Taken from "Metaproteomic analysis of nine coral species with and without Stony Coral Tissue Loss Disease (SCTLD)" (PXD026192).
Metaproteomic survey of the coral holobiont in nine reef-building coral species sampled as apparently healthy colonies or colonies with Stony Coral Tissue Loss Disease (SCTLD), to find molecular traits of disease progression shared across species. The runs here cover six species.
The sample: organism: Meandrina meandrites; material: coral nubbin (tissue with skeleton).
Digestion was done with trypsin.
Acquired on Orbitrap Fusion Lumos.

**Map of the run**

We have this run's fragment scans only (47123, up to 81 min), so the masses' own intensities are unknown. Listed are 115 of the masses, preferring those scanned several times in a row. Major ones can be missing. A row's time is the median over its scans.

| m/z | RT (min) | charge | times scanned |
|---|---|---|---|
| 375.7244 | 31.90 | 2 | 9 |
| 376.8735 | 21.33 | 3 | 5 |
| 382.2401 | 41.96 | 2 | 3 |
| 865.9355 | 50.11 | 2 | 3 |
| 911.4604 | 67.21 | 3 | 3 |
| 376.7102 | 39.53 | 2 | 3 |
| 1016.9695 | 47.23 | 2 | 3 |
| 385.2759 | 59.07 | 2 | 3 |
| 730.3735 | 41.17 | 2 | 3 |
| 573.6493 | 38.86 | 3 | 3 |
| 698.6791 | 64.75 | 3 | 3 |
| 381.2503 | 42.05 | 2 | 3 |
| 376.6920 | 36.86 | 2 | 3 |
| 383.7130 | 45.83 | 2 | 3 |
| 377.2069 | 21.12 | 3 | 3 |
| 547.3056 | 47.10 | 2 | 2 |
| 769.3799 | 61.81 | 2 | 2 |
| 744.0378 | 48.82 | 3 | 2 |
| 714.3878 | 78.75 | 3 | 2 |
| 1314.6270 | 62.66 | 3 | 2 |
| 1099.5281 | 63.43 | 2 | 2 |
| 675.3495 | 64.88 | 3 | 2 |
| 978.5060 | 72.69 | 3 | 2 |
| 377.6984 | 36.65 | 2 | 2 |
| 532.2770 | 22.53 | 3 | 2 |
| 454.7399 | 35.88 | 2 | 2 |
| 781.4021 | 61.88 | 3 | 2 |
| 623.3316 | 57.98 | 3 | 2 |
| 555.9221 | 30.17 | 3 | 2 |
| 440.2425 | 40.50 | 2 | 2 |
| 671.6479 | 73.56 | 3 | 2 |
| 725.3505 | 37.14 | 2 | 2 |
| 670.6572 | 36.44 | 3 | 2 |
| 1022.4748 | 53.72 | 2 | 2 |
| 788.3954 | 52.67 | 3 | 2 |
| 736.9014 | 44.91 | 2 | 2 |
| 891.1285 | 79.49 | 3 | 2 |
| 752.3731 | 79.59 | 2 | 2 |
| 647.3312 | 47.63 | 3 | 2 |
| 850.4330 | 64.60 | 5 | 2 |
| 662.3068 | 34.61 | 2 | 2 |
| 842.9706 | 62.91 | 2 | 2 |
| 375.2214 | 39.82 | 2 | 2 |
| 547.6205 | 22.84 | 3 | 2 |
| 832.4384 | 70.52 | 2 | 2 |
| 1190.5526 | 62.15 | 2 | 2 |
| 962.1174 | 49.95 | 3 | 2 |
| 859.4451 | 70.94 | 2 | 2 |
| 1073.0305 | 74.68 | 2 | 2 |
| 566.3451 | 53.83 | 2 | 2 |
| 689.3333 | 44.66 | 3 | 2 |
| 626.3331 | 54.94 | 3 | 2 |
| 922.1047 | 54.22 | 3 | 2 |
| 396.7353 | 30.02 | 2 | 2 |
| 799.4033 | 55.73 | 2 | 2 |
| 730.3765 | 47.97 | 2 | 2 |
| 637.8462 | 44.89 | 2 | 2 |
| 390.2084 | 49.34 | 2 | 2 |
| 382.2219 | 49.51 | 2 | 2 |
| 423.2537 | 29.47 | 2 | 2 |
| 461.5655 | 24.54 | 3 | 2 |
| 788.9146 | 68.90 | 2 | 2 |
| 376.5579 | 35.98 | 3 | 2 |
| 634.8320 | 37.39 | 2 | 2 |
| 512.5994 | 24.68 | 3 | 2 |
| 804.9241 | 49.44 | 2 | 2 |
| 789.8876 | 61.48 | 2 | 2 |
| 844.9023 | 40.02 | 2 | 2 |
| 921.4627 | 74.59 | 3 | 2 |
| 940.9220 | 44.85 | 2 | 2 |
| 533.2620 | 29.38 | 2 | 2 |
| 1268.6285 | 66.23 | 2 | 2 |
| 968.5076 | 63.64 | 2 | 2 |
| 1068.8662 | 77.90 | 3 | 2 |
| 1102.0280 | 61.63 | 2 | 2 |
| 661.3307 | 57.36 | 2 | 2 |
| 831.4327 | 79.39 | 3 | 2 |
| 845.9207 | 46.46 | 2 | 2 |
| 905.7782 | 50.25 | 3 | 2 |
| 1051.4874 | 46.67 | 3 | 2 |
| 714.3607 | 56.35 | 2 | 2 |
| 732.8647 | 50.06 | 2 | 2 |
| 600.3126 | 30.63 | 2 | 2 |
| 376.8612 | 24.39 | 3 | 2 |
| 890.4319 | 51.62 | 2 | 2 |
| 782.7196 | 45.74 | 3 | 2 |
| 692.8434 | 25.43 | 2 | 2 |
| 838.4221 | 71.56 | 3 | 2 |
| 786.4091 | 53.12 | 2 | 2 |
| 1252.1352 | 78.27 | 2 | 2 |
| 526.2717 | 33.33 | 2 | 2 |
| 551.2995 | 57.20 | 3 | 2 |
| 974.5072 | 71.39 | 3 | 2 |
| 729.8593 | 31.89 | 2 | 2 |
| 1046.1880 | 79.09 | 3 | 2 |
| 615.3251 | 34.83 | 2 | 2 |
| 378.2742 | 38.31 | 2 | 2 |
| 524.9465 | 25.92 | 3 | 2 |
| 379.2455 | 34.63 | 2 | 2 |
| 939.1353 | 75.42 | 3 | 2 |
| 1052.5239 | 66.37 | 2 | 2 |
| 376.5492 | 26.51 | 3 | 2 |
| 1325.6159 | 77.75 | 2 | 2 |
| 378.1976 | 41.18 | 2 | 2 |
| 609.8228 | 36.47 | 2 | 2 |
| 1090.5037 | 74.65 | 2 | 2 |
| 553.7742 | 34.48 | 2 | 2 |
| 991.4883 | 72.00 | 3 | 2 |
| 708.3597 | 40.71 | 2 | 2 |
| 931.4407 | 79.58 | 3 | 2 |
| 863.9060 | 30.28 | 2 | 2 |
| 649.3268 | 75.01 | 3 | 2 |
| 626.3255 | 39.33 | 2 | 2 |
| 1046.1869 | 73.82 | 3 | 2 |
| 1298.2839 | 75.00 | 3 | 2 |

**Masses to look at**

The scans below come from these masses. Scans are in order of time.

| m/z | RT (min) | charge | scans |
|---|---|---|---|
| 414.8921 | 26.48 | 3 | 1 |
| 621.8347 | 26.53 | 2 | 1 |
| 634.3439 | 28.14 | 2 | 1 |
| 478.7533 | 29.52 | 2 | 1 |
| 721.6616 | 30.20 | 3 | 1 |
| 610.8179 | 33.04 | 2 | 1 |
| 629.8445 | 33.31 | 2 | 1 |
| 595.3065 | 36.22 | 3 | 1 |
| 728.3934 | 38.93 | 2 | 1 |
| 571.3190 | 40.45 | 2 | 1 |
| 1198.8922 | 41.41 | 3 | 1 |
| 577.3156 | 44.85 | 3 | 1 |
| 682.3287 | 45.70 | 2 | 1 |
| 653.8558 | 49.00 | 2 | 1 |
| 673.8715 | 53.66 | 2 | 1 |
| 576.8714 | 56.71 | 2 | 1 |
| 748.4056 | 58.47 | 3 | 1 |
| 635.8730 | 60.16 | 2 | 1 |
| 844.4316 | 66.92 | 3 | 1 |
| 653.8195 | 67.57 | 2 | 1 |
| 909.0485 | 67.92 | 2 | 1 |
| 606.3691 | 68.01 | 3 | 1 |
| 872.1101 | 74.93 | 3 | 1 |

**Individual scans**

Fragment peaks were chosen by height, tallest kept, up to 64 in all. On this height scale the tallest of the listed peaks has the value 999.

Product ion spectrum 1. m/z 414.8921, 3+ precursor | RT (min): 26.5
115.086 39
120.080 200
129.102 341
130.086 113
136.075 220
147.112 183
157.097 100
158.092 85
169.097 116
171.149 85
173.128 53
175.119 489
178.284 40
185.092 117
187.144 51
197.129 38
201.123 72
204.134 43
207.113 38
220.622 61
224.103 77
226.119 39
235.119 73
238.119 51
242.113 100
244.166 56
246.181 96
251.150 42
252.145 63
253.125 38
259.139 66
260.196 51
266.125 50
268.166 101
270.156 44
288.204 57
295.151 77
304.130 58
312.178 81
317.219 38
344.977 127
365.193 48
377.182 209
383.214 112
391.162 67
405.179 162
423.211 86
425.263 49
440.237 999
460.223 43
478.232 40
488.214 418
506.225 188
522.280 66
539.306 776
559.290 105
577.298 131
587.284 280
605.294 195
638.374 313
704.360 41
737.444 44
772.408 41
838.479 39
Possible peptides:
#1 PSGYTVVVGAHR - almost certain, 99%
Annotation: 175.119 y1 +R, 312.178 y2 +H, 383.214 y3 +A, 440.237 y4 +G, 220.622 y4^2+, 539.306 y5 +V, 270.156 y5^2+, 638.374 y6 +V, 737.444 y7 +V, 838.479 y8 +T, 185.092 b2 +PS, 242.113 b3 +G, 405.179 b4 +Y, 506.225 b5 +T, 605.294 b6 +V, 704.360 b7 +V, 158.092 y1-NH3, 295.151 y2-NH3, 423.211 y4-NH3, 522.280 y5-NH3, 224.103 b3-H2O, 488.214 b5-H2O, 587.284 b6-H2O, 157.097 a2, 377.182 a4, 478.232 a5, 577.298 a6, 173.128 int. TV-CO, 201.123 int. TV, 266.125 int. GAH, 365.193 int. VGAH, 136.075 imm(Y)

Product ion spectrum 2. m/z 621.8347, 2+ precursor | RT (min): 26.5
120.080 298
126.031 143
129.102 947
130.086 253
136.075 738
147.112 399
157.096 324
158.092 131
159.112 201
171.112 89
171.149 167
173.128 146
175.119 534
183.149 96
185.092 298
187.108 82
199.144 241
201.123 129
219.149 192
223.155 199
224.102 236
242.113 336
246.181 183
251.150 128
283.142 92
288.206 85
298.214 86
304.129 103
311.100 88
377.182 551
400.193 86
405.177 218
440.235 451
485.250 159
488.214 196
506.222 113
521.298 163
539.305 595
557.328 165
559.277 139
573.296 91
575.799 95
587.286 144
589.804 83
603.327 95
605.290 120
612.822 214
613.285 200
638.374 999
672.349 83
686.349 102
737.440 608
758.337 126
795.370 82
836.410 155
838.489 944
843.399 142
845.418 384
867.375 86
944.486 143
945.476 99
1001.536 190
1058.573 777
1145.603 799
The same neutral mass as scan 1, at another charge and at about the same time. Shared peaks include scan 1's b5, b6, y1, y4, y5, y6, y7 and y8.
Possible peptides:
#1 PSGYTVVVGAHR - almost certain, 99%
Annotation: 175.119 y1 +R, 440.235 y4 +GAH, 539.305 y5 +V, 638.374 y6 +V, 737.440 y7 +V, 838.489 y8 +T, 1058.573 y10 +GY, 1145.603 y11 +S, 185.092 b2 +PS, 242.113 b3 +G, 405.177 b4 +Y, 506.222 b5 +T, 605.290 b6 +V, 158.092 y1-NH3, 224.102 b3-H2O, 488.214 b5-H2O, 587.286 b6-H2O, 686.349 b7-H2O, 157.096 a2, 377.182 a4, 612.822 precursor-H2O^2+, 171.149 int. VV-CO, 173.128 int. TV-CO, 199.144 int. VV, 201.123 int. TV, 298.214 int. VVV, 136.075 imm(Y)

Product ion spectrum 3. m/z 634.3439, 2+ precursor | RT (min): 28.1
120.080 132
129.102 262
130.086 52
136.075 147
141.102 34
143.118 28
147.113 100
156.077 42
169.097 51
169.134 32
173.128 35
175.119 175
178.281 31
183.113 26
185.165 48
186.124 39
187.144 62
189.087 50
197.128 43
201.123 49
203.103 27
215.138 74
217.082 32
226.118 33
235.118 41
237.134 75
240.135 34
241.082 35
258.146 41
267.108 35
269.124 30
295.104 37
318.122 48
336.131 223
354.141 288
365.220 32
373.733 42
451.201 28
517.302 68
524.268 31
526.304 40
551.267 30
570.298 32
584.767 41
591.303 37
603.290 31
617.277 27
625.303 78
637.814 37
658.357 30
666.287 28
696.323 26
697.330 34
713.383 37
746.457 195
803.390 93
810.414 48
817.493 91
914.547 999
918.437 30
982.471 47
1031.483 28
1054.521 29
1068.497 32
Possible peptides: unassigned

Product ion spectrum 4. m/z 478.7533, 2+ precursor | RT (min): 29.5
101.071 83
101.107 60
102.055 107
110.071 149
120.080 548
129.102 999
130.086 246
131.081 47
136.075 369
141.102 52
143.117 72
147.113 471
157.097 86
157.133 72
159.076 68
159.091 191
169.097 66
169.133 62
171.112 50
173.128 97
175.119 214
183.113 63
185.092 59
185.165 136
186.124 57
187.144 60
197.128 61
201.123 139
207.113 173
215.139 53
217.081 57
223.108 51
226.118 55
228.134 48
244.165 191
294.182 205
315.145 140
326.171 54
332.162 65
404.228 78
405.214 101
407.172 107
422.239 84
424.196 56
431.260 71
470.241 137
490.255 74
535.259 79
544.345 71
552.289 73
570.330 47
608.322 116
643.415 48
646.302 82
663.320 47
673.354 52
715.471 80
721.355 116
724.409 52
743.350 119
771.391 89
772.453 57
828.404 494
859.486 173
Possible peptides:
#1 KGYWQFK - almost certain, 99%
Annotation: 147.113 y1 +K, 294.182 y2 +F, 422.239 y3 +Q, 608.322 y4 +W, 771.391 y5 +Y, 828.404 y6 +G, 186.124 b2 +KG, 535.259 b4 +YW, 663.320 b5 +Q, 332.162 b5^2+, 129.102 y1-H2O, 130.086 y1-NH3, 404.228 y3-H2O, 405.214 y3-NH3, 169.097 b2-NH3, 646.302 b5-NH3, 101.107 a1, 470.241 precursor-NH3^2+, 315.145 int. WQ, 407.172 int. GYW, 101.071 imm(Q), 120.080 imm(F), 136.075 imm(Y), 159.091 imm(W)

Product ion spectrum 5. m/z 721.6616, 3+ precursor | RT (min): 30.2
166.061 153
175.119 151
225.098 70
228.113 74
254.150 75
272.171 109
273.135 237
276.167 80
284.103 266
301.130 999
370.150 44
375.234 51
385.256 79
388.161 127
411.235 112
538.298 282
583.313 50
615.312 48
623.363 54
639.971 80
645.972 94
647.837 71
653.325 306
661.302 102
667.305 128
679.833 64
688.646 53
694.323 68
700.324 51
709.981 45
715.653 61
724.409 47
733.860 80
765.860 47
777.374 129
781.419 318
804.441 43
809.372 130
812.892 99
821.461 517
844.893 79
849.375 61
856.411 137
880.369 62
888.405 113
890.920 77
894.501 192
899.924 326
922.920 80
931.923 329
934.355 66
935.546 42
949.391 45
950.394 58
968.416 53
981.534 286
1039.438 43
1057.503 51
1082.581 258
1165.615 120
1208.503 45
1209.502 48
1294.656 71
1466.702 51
Possible peptides: no reliable match

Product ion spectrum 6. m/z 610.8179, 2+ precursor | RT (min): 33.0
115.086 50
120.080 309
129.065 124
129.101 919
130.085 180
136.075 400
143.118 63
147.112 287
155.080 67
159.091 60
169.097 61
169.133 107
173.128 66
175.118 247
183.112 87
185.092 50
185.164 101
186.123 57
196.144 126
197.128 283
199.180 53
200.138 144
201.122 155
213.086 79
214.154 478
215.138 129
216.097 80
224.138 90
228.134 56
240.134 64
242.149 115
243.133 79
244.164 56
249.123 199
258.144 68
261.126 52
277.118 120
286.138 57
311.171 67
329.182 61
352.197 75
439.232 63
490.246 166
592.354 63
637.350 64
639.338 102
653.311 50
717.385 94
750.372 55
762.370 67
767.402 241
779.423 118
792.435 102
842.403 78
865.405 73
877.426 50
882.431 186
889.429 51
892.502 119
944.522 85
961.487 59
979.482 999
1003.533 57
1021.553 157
Possible peptides:
#1 QIPDQSIYTR - almost certain, 99%
Annotation: 175.118 y1 +R, 439.232 y3 +YT, 639.338 y5 +SI, 767.402 y6 +Q, 882.431 y7 +D, 979.482 y8 +P, 490.246 y8^2+, 242.149 b2 +QI, 311.171 y5-H2O^2+, 750.372 y6-NH3, 865.405 y7-NH3, 224.138 b2-H2O, 214.154 a2, 329.182 int. QSI, 136.075 imm(Y)

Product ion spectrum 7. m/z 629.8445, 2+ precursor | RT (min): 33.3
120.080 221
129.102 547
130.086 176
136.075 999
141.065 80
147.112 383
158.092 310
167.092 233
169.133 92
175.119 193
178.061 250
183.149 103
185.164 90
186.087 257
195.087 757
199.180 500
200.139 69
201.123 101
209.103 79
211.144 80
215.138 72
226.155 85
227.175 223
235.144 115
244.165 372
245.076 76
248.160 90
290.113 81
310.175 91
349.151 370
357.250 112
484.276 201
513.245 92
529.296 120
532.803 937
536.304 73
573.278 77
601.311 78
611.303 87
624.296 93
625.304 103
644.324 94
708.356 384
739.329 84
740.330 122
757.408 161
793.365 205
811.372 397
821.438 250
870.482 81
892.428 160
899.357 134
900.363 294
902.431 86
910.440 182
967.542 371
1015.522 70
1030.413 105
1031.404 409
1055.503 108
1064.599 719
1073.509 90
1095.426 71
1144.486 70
Possible peptides:
#1 GHPPIIDGDLPK - almost certain, 99%
Annotation: 147.112 y1 +K, 244.165 y2 +P, 357.250 y3 +L, 529.296 y5 +GD, 644.324 y6 +D, 757.408 y7 +I, 967.542 y9 +PI, 484.276 y9^2+, 1064.599 y10 +P, 532.803 y10^2+, 195.087 b2 +GH, 902.431 b9, 1015.522 b10 +L, 129.102 y1-H2O, 130.086 y1-NH3, 226.155 y2-H2O, 167.092 a2, 536.304 int. PPIID, 611.303 int. PIIDGD

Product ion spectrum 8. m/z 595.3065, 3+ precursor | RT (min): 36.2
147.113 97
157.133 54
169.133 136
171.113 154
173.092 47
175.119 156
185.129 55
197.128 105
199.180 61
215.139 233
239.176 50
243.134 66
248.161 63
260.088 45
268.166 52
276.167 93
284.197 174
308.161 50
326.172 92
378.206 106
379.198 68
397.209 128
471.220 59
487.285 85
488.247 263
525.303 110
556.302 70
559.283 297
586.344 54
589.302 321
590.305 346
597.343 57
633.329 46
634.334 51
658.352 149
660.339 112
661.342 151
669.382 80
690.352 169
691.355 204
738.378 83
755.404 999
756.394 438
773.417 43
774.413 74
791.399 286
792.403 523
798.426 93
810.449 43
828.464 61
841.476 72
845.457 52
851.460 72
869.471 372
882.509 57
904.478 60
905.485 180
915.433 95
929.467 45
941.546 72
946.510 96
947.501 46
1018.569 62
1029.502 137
Possible peptides: unassigned

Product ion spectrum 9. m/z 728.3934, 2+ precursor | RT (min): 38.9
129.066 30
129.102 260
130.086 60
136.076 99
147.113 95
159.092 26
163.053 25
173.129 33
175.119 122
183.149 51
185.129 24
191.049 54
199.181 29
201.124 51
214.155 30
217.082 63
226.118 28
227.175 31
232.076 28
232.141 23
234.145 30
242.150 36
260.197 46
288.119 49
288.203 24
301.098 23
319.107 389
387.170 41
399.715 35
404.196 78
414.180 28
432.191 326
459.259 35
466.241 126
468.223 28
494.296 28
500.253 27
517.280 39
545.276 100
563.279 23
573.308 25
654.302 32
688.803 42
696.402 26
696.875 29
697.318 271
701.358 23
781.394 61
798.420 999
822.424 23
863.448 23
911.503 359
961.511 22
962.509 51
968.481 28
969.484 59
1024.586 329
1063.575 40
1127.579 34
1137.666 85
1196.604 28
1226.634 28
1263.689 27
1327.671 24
Possible peptides:
#1 SCQLIIPQNQVGR - almost certain, 99%
Annotation: 175.119 y1 +R, 232.141 y2 +G, 459.259 y4 +QV, 573.308 y5 +N, 701.358 y6 +Q, 798.420 y7 +P, 399.715 y7^2+, 911.503 y8 +I, 1024.586 y9 +I, 1137.666 y10 +L, 191.049 b2 +SC, 319.107 b3 +Q, 432.191 b4 +L, 545.276 b5 +I, 781.394 y7-NH3, 301.098 b3-H2O, 414.180 b4-H2O, 163.053 a2, 404.196 a4, 517.280 a5, 199.181 int. LI-CO, 214.155 int. QL-CO, 226.118 int. PQ, 227.175 int. LI, 232.076 int. CQ, 242.150 int. QL, 468.223 int. PQNQ

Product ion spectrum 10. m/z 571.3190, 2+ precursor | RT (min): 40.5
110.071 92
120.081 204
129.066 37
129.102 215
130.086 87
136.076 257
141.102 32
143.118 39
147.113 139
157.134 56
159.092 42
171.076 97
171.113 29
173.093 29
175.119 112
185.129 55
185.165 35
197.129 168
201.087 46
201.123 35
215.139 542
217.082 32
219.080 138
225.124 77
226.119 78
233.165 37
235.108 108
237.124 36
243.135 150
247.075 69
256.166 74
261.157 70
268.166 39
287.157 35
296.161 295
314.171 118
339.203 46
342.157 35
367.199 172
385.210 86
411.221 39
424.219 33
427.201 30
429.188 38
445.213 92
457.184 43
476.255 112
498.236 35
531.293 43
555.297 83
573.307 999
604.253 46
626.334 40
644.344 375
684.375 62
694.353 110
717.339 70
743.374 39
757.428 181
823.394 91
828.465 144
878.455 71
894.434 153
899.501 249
Possible peptides:
#1 EIAALAPPTMK - almost certain, 99%
Annotation: 147.113 y1 +K, 476.255 y4 +PTM, 573.307 y5 +P, 287.157 y5^2+, 644.344 y6 +A, 757.428 y7 +L, 828.465 y8 +A, 899.501 y9 +A, 243.135 b2 +EI, 314.171 b3 +A, 385.210 b4 +A, 129.102 y1-H2O, 130.086 y1-NH3, 555.297 y5-H2O, 626.334 y6-H2O, 225.124 b2-H2O, 296.161 b3-H2O, 367.199 b4-H2O, 215.139 a2, 157.134 int. IA-CO, 185.129 int. IA, 256.166 int. IAA, 427.201 int. PPTM
Further peaks fit a co-eluting peptide: DFGHFLYNK, 2+, precursor 570.78. Ions: 261.157 y2, 424.219 y3, 457.184 b4, 604.253 b5, 684.375 y5, 717.339 b6, 878.455 y7

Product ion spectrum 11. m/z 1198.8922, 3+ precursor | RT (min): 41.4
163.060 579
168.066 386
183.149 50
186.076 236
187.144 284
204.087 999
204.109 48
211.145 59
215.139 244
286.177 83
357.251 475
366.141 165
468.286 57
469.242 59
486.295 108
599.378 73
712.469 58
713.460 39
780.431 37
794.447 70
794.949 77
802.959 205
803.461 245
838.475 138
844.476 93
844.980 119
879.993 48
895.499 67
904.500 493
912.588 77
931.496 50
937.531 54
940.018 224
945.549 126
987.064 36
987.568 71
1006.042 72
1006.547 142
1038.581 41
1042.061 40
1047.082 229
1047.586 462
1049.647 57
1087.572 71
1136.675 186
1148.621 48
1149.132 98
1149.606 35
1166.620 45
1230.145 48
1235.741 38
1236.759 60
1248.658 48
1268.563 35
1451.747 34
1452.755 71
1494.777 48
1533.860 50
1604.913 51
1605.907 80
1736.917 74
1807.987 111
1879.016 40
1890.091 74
Possible peptides:
#1 TIAPGSN(HexNAc2Hex8)VSHTIILEPLK picked at isotope +2 - highly likely, 90%
Annotation: 357.251 y3 +PLK, 486.295 y4 +E, 599.378 y5 +L, 712.469 y6 +I, 1604.913 y15, 802.959 y15^2+, 838.475 y16^2+ +A, 215.139 b2 +TI, 286.177 b3 +A, 468.286 y4-H2O, 794.447 y15-NH3^2+, 187.144 a2, 168.066 ox HexNAc-2H2O, 186.076 ox HexNAc-H2O, 204.087 ox HexNAc, 366.141 ox HexHexNAc, 945.549 Y0^2+, 1047.082 Y1^2+, 1148.621 Y2^2+, 1890.091 Y0, 183.149 int. PL-CO, 211.145 int. PL, 794.949 y15-NH3^2+ iso1, 803.461 y15^2+ iso1, 1047.586 Y1^2+ iso1, 1149.132 Y2^2+ iso1, 1605.907 y15 iso1

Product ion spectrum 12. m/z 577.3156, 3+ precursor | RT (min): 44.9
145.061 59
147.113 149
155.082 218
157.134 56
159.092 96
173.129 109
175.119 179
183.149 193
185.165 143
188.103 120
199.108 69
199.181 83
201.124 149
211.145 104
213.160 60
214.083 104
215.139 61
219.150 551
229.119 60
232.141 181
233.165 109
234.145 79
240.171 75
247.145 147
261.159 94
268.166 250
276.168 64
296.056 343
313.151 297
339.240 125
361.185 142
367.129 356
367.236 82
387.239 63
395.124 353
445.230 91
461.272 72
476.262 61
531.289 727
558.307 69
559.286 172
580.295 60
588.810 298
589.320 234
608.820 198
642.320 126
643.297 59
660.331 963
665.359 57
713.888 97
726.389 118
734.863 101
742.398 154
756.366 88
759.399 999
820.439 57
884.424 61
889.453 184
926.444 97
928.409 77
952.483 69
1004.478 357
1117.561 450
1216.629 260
Possible peptides:
#1 VFGPIVIDYHQVQSK - almost certain, 99%
Annotation: 147.113 y1 +K, 234.145 y2 +S, 461.272 y4 +VQ, 726.389 y6 +HQ, 889.453 y7 +Y, 445.230 y7^2+, 1004.478 y8 +D, 1117.561 y9 +I, 559.286 y9^2+, 1216.629 y10 +V, 608.820 y10^2+, 665.359 y11^2+ +I, 713.888 y12^2+ +P, 476.262 y12^3+, 742.398 y13^2+ +G, 247.145 b2 +VF, 219.150 a2, 276.168 a3, 268.166 int. GPI, 367.236 int. GPIV

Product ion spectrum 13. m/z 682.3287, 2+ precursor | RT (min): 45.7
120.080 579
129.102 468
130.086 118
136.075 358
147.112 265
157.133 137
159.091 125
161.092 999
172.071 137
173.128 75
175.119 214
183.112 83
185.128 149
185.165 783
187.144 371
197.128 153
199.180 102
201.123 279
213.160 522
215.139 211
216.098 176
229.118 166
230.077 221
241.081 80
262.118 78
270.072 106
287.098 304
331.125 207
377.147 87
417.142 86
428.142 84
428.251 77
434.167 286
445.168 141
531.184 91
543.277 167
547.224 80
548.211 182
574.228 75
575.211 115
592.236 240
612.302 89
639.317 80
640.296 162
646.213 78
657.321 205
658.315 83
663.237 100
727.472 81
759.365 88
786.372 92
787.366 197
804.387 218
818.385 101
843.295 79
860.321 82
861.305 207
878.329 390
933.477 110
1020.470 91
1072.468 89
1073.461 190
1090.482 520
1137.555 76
Possible peptides:
#1 LVSQDNFGNDIAA - almost certain, 99%
Annotation: 161.092 y2 +AA, 213.160 b2 +LV, 428.251 b4 +SQ, 543.277 b5 +D, 657.321 b6 +N, 804.387 b7 +F, 1090.482 b10 +GND, 640.296 b6-NH3, 786.372 b7-H2O, 787.366 b7-NH3, 1072.468 b10-H2O, 1073.461 b10-NH3, 185.165 a2, 287.098 int. GND, 331.125 int. SQD, 377.147 int. DNF, 434.167 int. DNFG, 445.168 int. SQDN, 120.080 imm(F)

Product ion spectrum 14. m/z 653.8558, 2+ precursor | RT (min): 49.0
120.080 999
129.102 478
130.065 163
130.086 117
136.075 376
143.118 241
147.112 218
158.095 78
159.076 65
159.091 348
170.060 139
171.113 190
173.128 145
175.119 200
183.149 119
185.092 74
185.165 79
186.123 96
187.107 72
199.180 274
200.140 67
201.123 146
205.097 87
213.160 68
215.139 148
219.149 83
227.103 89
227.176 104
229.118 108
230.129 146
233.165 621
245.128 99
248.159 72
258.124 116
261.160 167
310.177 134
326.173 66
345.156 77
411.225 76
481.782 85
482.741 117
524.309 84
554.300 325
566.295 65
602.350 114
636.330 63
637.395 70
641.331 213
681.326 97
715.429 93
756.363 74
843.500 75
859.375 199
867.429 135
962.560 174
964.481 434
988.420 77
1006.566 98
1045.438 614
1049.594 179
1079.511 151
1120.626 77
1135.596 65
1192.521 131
Possible peptides:
#1 WASPEVILYTK - almost certain, 99%
Annotation: 147.112 y1 +K, 248.159 y2 +T, 411.225 y3 +Y, 524.309 y4 +L, 637.395 y5 +I, 962.560 y8 +PEV, 481.782 y8^2+, 1049.594 y9 +S, 1120.626 y10 +A, 258.124 b2 +WA, 345.156 b3 +S, 129.102 y1-H2O, 130.086 y1-NH3, 230.129 a2, 326.173 int. PEV, 136.075 imm(Y), 159.091 imm(W)

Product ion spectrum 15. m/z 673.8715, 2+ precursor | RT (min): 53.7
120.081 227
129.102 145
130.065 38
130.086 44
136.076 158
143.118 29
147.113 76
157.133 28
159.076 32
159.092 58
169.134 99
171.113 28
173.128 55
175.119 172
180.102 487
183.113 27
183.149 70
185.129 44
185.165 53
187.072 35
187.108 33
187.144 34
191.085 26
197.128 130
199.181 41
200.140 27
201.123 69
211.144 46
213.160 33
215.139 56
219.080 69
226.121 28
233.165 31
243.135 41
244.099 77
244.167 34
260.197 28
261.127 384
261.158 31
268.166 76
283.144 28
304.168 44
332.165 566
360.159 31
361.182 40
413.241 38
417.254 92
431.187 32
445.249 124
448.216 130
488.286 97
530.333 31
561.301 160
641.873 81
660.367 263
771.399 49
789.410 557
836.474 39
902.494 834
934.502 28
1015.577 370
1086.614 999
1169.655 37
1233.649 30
Possible peptides:
#1 LM(ox)ALLEVISGER - almost certain, 99%
Annotation: 175.119 y1 +R, 361.182 y3 +GE, 448.216 y4 +S, 561.301 y5 +I, 660.367 y6 +V, 789.410 y7 +E, 902.494 y8 +L, 1015.577 y9 +L, 1086.614 y10 +A, 1233.649 y11 +M(ox), 261.127 b2 +LM(ox), 332.165 b3 +A, 445.249 b4 +L, 431.187 y4-NH3, 771.399 y7-H2O, 1169.655 y11-CH4SO, 197.128 b2-CH4SO, 268.166 b3-CH4SO, 304.168 a3, 417.254 a4, 641.873 precursor-CH4SO^2+, 157.133 int. AL-CO, 159.076 int. GE-CO, 173.128 int. IS-CO, 183.113 int. IS-H2O, 185.129 int. AL, 185.165 int. VI-CO, 187.072 int. GE, 191.085 int. M(ox)A-CO, 201.123 int. IS, 213.160 int. VI, 215.139 int. LE-CO, 219.080 int. M(ox)A, 243.135 int. LE

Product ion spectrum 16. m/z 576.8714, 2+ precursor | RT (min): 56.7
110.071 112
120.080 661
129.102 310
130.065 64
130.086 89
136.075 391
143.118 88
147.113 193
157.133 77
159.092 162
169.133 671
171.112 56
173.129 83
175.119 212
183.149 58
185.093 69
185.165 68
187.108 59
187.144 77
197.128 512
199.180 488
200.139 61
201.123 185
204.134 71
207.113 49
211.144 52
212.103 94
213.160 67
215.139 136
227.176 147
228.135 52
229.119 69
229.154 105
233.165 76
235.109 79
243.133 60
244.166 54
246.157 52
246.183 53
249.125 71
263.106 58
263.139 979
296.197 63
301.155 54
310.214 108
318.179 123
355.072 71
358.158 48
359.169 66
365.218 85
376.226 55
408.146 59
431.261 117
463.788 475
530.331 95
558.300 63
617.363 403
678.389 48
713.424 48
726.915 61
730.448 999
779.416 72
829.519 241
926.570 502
Possible peptides:
#1 LLPVLSVLNGK - almost certain, 99%
Annotation: 147.113 y1 +K, 204.134 y2 +G, 318.179 y3 +N, 431.261 y4 +L, 530.331 y5 +V, 617.363 y6 +S, 730.448 y7 +L, 829.519 y8 +V, 926.570 y9 +P, 463.788 y9^2+, 227.176 b2 +LL, 129.102 y1-H2O, 130.086 y1-NH3, 187.108 y2-NH3, 301.155 y3-NH3, 713.424 y7-NH3, 199.180 a2, 310.214 int. LPV

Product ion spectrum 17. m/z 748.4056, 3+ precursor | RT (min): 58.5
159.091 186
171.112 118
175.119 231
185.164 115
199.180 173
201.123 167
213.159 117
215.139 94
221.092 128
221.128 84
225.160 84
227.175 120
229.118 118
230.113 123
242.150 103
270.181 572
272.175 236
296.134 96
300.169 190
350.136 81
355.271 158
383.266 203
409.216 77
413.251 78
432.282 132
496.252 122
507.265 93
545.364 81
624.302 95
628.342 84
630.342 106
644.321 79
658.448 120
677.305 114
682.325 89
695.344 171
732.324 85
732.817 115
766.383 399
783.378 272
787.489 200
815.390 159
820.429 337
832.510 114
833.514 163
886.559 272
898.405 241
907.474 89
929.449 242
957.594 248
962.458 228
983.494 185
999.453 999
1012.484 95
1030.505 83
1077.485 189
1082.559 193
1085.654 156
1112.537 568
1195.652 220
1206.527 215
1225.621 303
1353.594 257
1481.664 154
Possible peptides:
#1 TGHLSQAAYTQQAVEILTALK - almost certain, 99%
Annotation: 432.282 y4, 545.364 y5 +L, 658.448 y6 +I, 787.489 y7 +E, 886.559 y8 +V, 957.594 y9 +A, 1085.654 y10 +Q, 296.134 b3 +TGH, 409.216 b4 +L, 496.252 b5 +S, 624.302 b6 +Q, 695.344 b7 +A, 766.383 b8 +A, 929.449 b9 +Y, 1012.484 b10-H2O, 983.494 b19-H2O^2+

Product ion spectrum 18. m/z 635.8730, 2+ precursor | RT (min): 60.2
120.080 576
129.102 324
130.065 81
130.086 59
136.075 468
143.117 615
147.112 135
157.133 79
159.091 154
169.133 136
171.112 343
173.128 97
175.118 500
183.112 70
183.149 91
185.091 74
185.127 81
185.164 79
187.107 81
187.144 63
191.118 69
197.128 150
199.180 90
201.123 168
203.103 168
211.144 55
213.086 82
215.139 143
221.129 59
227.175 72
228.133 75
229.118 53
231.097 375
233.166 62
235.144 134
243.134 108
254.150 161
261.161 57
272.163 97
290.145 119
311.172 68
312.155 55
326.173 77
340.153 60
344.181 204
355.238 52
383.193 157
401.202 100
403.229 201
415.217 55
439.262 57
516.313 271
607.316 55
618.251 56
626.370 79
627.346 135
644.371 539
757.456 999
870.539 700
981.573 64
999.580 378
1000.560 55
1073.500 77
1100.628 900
Possible peptides:
#1 AVTELLQLIDR - almost certain, 99%
Annotation: 175.118 y1 +R, 290.145 y2 +D, 403.229 y3 +I, 516.313 y4 +L, 644.371 y5 +Q, 757.456 y6 +L, 870.539 y7 +L, 999.580 y8 +E, 1100.628 y9 +T, 171.112 b2 +AV, 272.163 b3 +T, 401.202 b4 +E, 981.573 y8-H2O, 254.150 b3-H2O, 383.193 b4-H2O, 143.117 a2, 173.128 int. VT-CO, 183.112 int. VT-H2O, 199.180 int. LL-CO, 201.123 int. VT, 203.103 int. TE-CO, 213.086 int. TE-H2O, 215.139 int. EL-CO, 227.175 int. LL, 229.118 int. ID, 231.097 int. TE, 243.134 int. EL, 344.181 int. TEL

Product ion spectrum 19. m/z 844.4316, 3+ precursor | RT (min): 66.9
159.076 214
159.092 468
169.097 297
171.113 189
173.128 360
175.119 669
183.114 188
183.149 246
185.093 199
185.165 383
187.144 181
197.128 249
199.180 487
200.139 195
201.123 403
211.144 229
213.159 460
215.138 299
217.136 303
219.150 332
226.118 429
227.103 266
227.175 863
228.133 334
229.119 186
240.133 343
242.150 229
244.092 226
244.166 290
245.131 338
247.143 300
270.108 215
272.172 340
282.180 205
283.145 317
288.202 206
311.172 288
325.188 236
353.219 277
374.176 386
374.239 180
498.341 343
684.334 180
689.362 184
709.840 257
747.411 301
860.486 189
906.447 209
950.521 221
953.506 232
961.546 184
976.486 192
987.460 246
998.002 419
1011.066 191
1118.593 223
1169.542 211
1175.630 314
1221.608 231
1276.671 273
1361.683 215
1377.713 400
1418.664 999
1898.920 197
Possible peptides:
#1 LLFYPGAFNMTTGPAHWEPLIR - almost certain, 99%
Annotation: 175.119 y1 +R, 288.202 y2 +I, 498.341 y4 +PL, 950.521 y7 +HWE, 1118.593 y9 +PA, 1175.630 y10 +G, 1276.671 y11 +T, 1377.713 y12 +T, 689.362 y12^2+, 998.002 y18^2+, 227.175 b2 +LL, 374.239 b3 +F, 199.180 a2, 226.118 int. PGA, 159.092 imm(W)

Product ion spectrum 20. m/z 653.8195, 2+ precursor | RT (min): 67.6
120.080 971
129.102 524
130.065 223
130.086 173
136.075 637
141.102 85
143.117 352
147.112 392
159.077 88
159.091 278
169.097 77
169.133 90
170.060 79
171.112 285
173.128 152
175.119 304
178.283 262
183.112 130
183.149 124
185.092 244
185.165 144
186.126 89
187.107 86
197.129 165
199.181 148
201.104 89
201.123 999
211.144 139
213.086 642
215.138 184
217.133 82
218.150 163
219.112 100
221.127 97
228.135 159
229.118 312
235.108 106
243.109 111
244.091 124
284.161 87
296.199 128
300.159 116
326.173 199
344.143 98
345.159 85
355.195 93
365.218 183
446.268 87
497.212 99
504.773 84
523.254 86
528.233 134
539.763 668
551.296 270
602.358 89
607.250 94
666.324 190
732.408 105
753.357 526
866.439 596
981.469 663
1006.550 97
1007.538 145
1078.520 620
Possible peptides:
#1 DLPDISDWFAK - almost certain, 99%
Annotation: 147.112 y1 +K, 218.150 y2 +A, 365.218 y3 +F, 551.296 y4 +W, 666.324 y5 +D, 753.357 y6 +S, 866.439 y7 +I, 981.469 y8 +D, 1078.520 y9 +P, 539.763 y9^2+, 229.118 b2 +DL, 326.173 b3 +P, 129.102 y1-H2O, 130.086 y1-NH3, 201.123 a2, 183.149 int. LP-CO, 185.092 int. PD-CO, 211.144 int. LP, 213.086 int. PD, 219.112 int. FA, 528.233 int. PDISD, 120.080 imm(F), 159.091 imm(W)

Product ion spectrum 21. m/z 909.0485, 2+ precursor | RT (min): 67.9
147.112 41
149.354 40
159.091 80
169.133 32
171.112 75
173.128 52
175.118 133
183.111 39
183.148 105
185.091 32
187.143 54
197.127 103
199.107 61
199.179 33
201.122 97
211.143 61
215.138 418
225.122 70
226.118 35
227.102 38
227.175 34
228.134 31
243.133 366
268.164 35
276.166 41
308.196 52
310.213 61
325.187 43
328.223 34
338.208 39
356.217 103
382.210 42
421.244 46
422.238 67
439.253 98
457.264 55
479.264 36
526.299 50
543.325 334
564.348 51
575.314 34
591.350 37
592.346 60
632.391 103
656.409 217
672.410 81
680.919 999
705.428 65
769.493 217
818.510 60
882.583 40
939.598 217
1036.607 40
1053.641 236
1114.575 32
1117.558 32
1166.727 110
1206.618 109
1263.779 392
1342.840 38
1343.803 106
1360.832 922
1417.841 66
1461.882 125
Possible peptides:
#1 ELITPPLNGLILPGITR - almost certain, 99%
Annotation: 175.118 y1 +R, 276.166 y2 +T, 543.325 y5 +PGI, 656.409 y6 +L, 769.493 y7 +I, 882.583 y8 +L, 939.598 y9 +G, 1053.641 y10 +N, 1166.727 y11 +L, 1263.779 y12 +P, 632.391 y12^2+, 1360.832 y13 +P, 680.919 y13^2+, 1461.882 y14 +T, 243.133 b2 +EL, 356.217 b3 +I, 457.264 b4 +T, 526.299 y5-NH3, 1036.607 y10-NH3, 1343.803 y13-NH3, 672.410 y13-NH3^2+, 225.122 b2-H2O, 338.208 b3-H2O, 439.253 b4-H2O, 215.138 a2, 328.223 a3, 171.112 int. GL, 183.148 int. PL-CO, 199.107 int. TP, 199.179 int. LI-CO, 211.143 int. PL, 227.175 int. LI, 228.134 int. LN, 268.164 int. LPG, 308.196 int. PPL, 325.187 int. PLN, 382.210 int. PLNG, 422.238 int. PPLN, 479.264 int. PPLNG, 592.346 int. PPLNGL

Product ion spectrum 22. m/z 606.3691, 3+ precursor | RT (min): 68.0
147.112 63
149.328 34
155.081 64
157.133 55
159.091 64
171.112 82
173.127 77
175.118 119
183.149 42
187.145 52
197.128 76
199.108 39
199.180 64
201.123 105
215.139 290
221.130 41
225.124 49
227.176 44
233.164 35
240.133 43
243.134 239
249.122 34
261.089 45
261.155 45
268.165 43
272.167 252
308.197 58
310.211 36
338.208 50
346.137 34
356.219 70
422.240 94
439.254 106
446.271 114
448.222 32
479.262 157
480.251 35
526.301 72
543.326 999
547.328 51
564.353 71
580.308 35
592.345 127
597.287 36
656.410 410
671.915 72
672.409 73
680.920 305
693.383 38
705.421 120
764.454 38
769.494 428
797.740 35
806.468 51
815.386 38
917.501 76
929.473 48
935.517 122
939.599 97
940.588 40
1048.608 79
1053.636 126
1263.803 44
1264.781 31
The same neutral mass as scan 21, in a different charge state and at about the same time. Recurring here: that scan's b3, y1, y5, y6, y7, y9, y10 and y13^2+.
Possible peptides:
#1 ELITPPLNGLILPGITR - almost certain, 99%
Annotation: 175.118 y1 +R, 446.271 y4 +GIT, 543.326 y5 +P, 272.167 y5^2+, 656.410 y6 +L, 769.494 y7 +I, 939.599 y9 +GL, 1053.636 y10 +N, 680.920 y13^2+ +PPL, 243.134 b2 +EL, 356.219 b3 +I, 764.454 b7, 935.517 b9 +NG, 1048.608 b10 +L, 526.301 y5-NH3, 671.915 y13-H2O^2+, 672.409 y13-NH3^2+, 225.124 b2-H2O, 338.208 b3-H2O, 439.254 b4-H2O, 917.501 b9-H2O, 215.139 a2, 155.081 int. PG, 171.112 int. GL, 199.108 int. TP, 199.180 int. LI-CO, 227.176 int. LI, 268.165 int. LPG, 308.197 int. PPL, 422.240 int. PPLN, 479.262 int. PPLNG, 592.345 int. PPLNGL

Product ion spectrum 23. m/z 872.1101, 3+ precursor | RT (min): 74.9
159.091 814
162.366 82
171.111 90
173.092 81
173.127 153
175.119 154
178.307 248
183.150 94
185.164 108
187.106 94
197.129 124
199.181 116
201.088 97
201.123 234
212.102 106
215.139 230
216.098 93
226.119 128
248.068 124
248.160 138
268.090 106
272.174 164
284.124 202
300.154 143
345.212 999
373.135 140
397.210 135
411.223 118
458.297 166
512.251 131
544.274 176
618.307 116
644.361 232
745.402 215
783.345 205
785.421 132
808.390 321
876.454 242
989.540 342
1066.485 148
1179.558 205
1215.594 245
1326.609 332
Possible peptides: not identified

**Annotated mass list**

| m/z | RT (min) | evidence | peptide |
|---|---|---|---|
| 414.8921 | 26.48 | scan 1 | PSGYTVVVGAHR |
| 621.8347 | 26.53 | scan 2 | PSGYTVVVGAHR |
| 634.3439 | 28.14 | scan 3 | unlabelled |
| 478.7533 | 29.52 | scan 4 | KGYWQFK |
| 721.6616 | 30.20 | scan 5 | unlabelled |
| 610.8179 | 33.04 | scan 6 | QIPDQSIYTR |
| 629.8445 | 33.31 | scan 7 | GHPPIIDGDLPK |
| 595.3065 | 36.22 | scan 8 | unlabelled |
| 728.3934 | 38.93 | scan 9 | SCQLIIPQNQVGR |
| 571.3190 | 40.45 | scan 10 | EIAALAPPTMK |
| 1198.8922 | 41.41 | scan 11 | TIAPGSN(HexNAc2Hex8)VSHTIILEPLK picked at isotope +2 |
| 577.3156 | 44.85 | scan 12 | VFGPIVIDYHQVQSK |
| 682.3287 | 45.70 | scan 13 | LVSQDNFGNDIAA |
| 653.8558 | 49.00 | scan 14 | WASPEVILYTK |
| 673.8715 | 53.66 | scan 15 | LM(ox)ALLEVISGER |
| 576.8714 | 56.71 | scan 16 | LLPVLSVLNGK |
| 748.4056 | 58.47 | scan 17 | TGHLSQAAYTQQAVEILTALK |
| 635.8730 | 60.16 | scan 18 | AVTELLQLIDR |
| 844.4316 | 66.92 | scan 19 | LLFYPGAFNMTTGPAHWEPLIR |
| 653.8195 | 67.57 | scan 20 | DLPDISDWFAK |
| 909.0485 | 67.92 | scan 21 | ELITPPLNGLILPGITR |
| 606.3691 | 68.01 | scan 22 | ELITPPLNGLILPGITR |
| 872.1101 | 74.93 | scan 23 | unlabelled |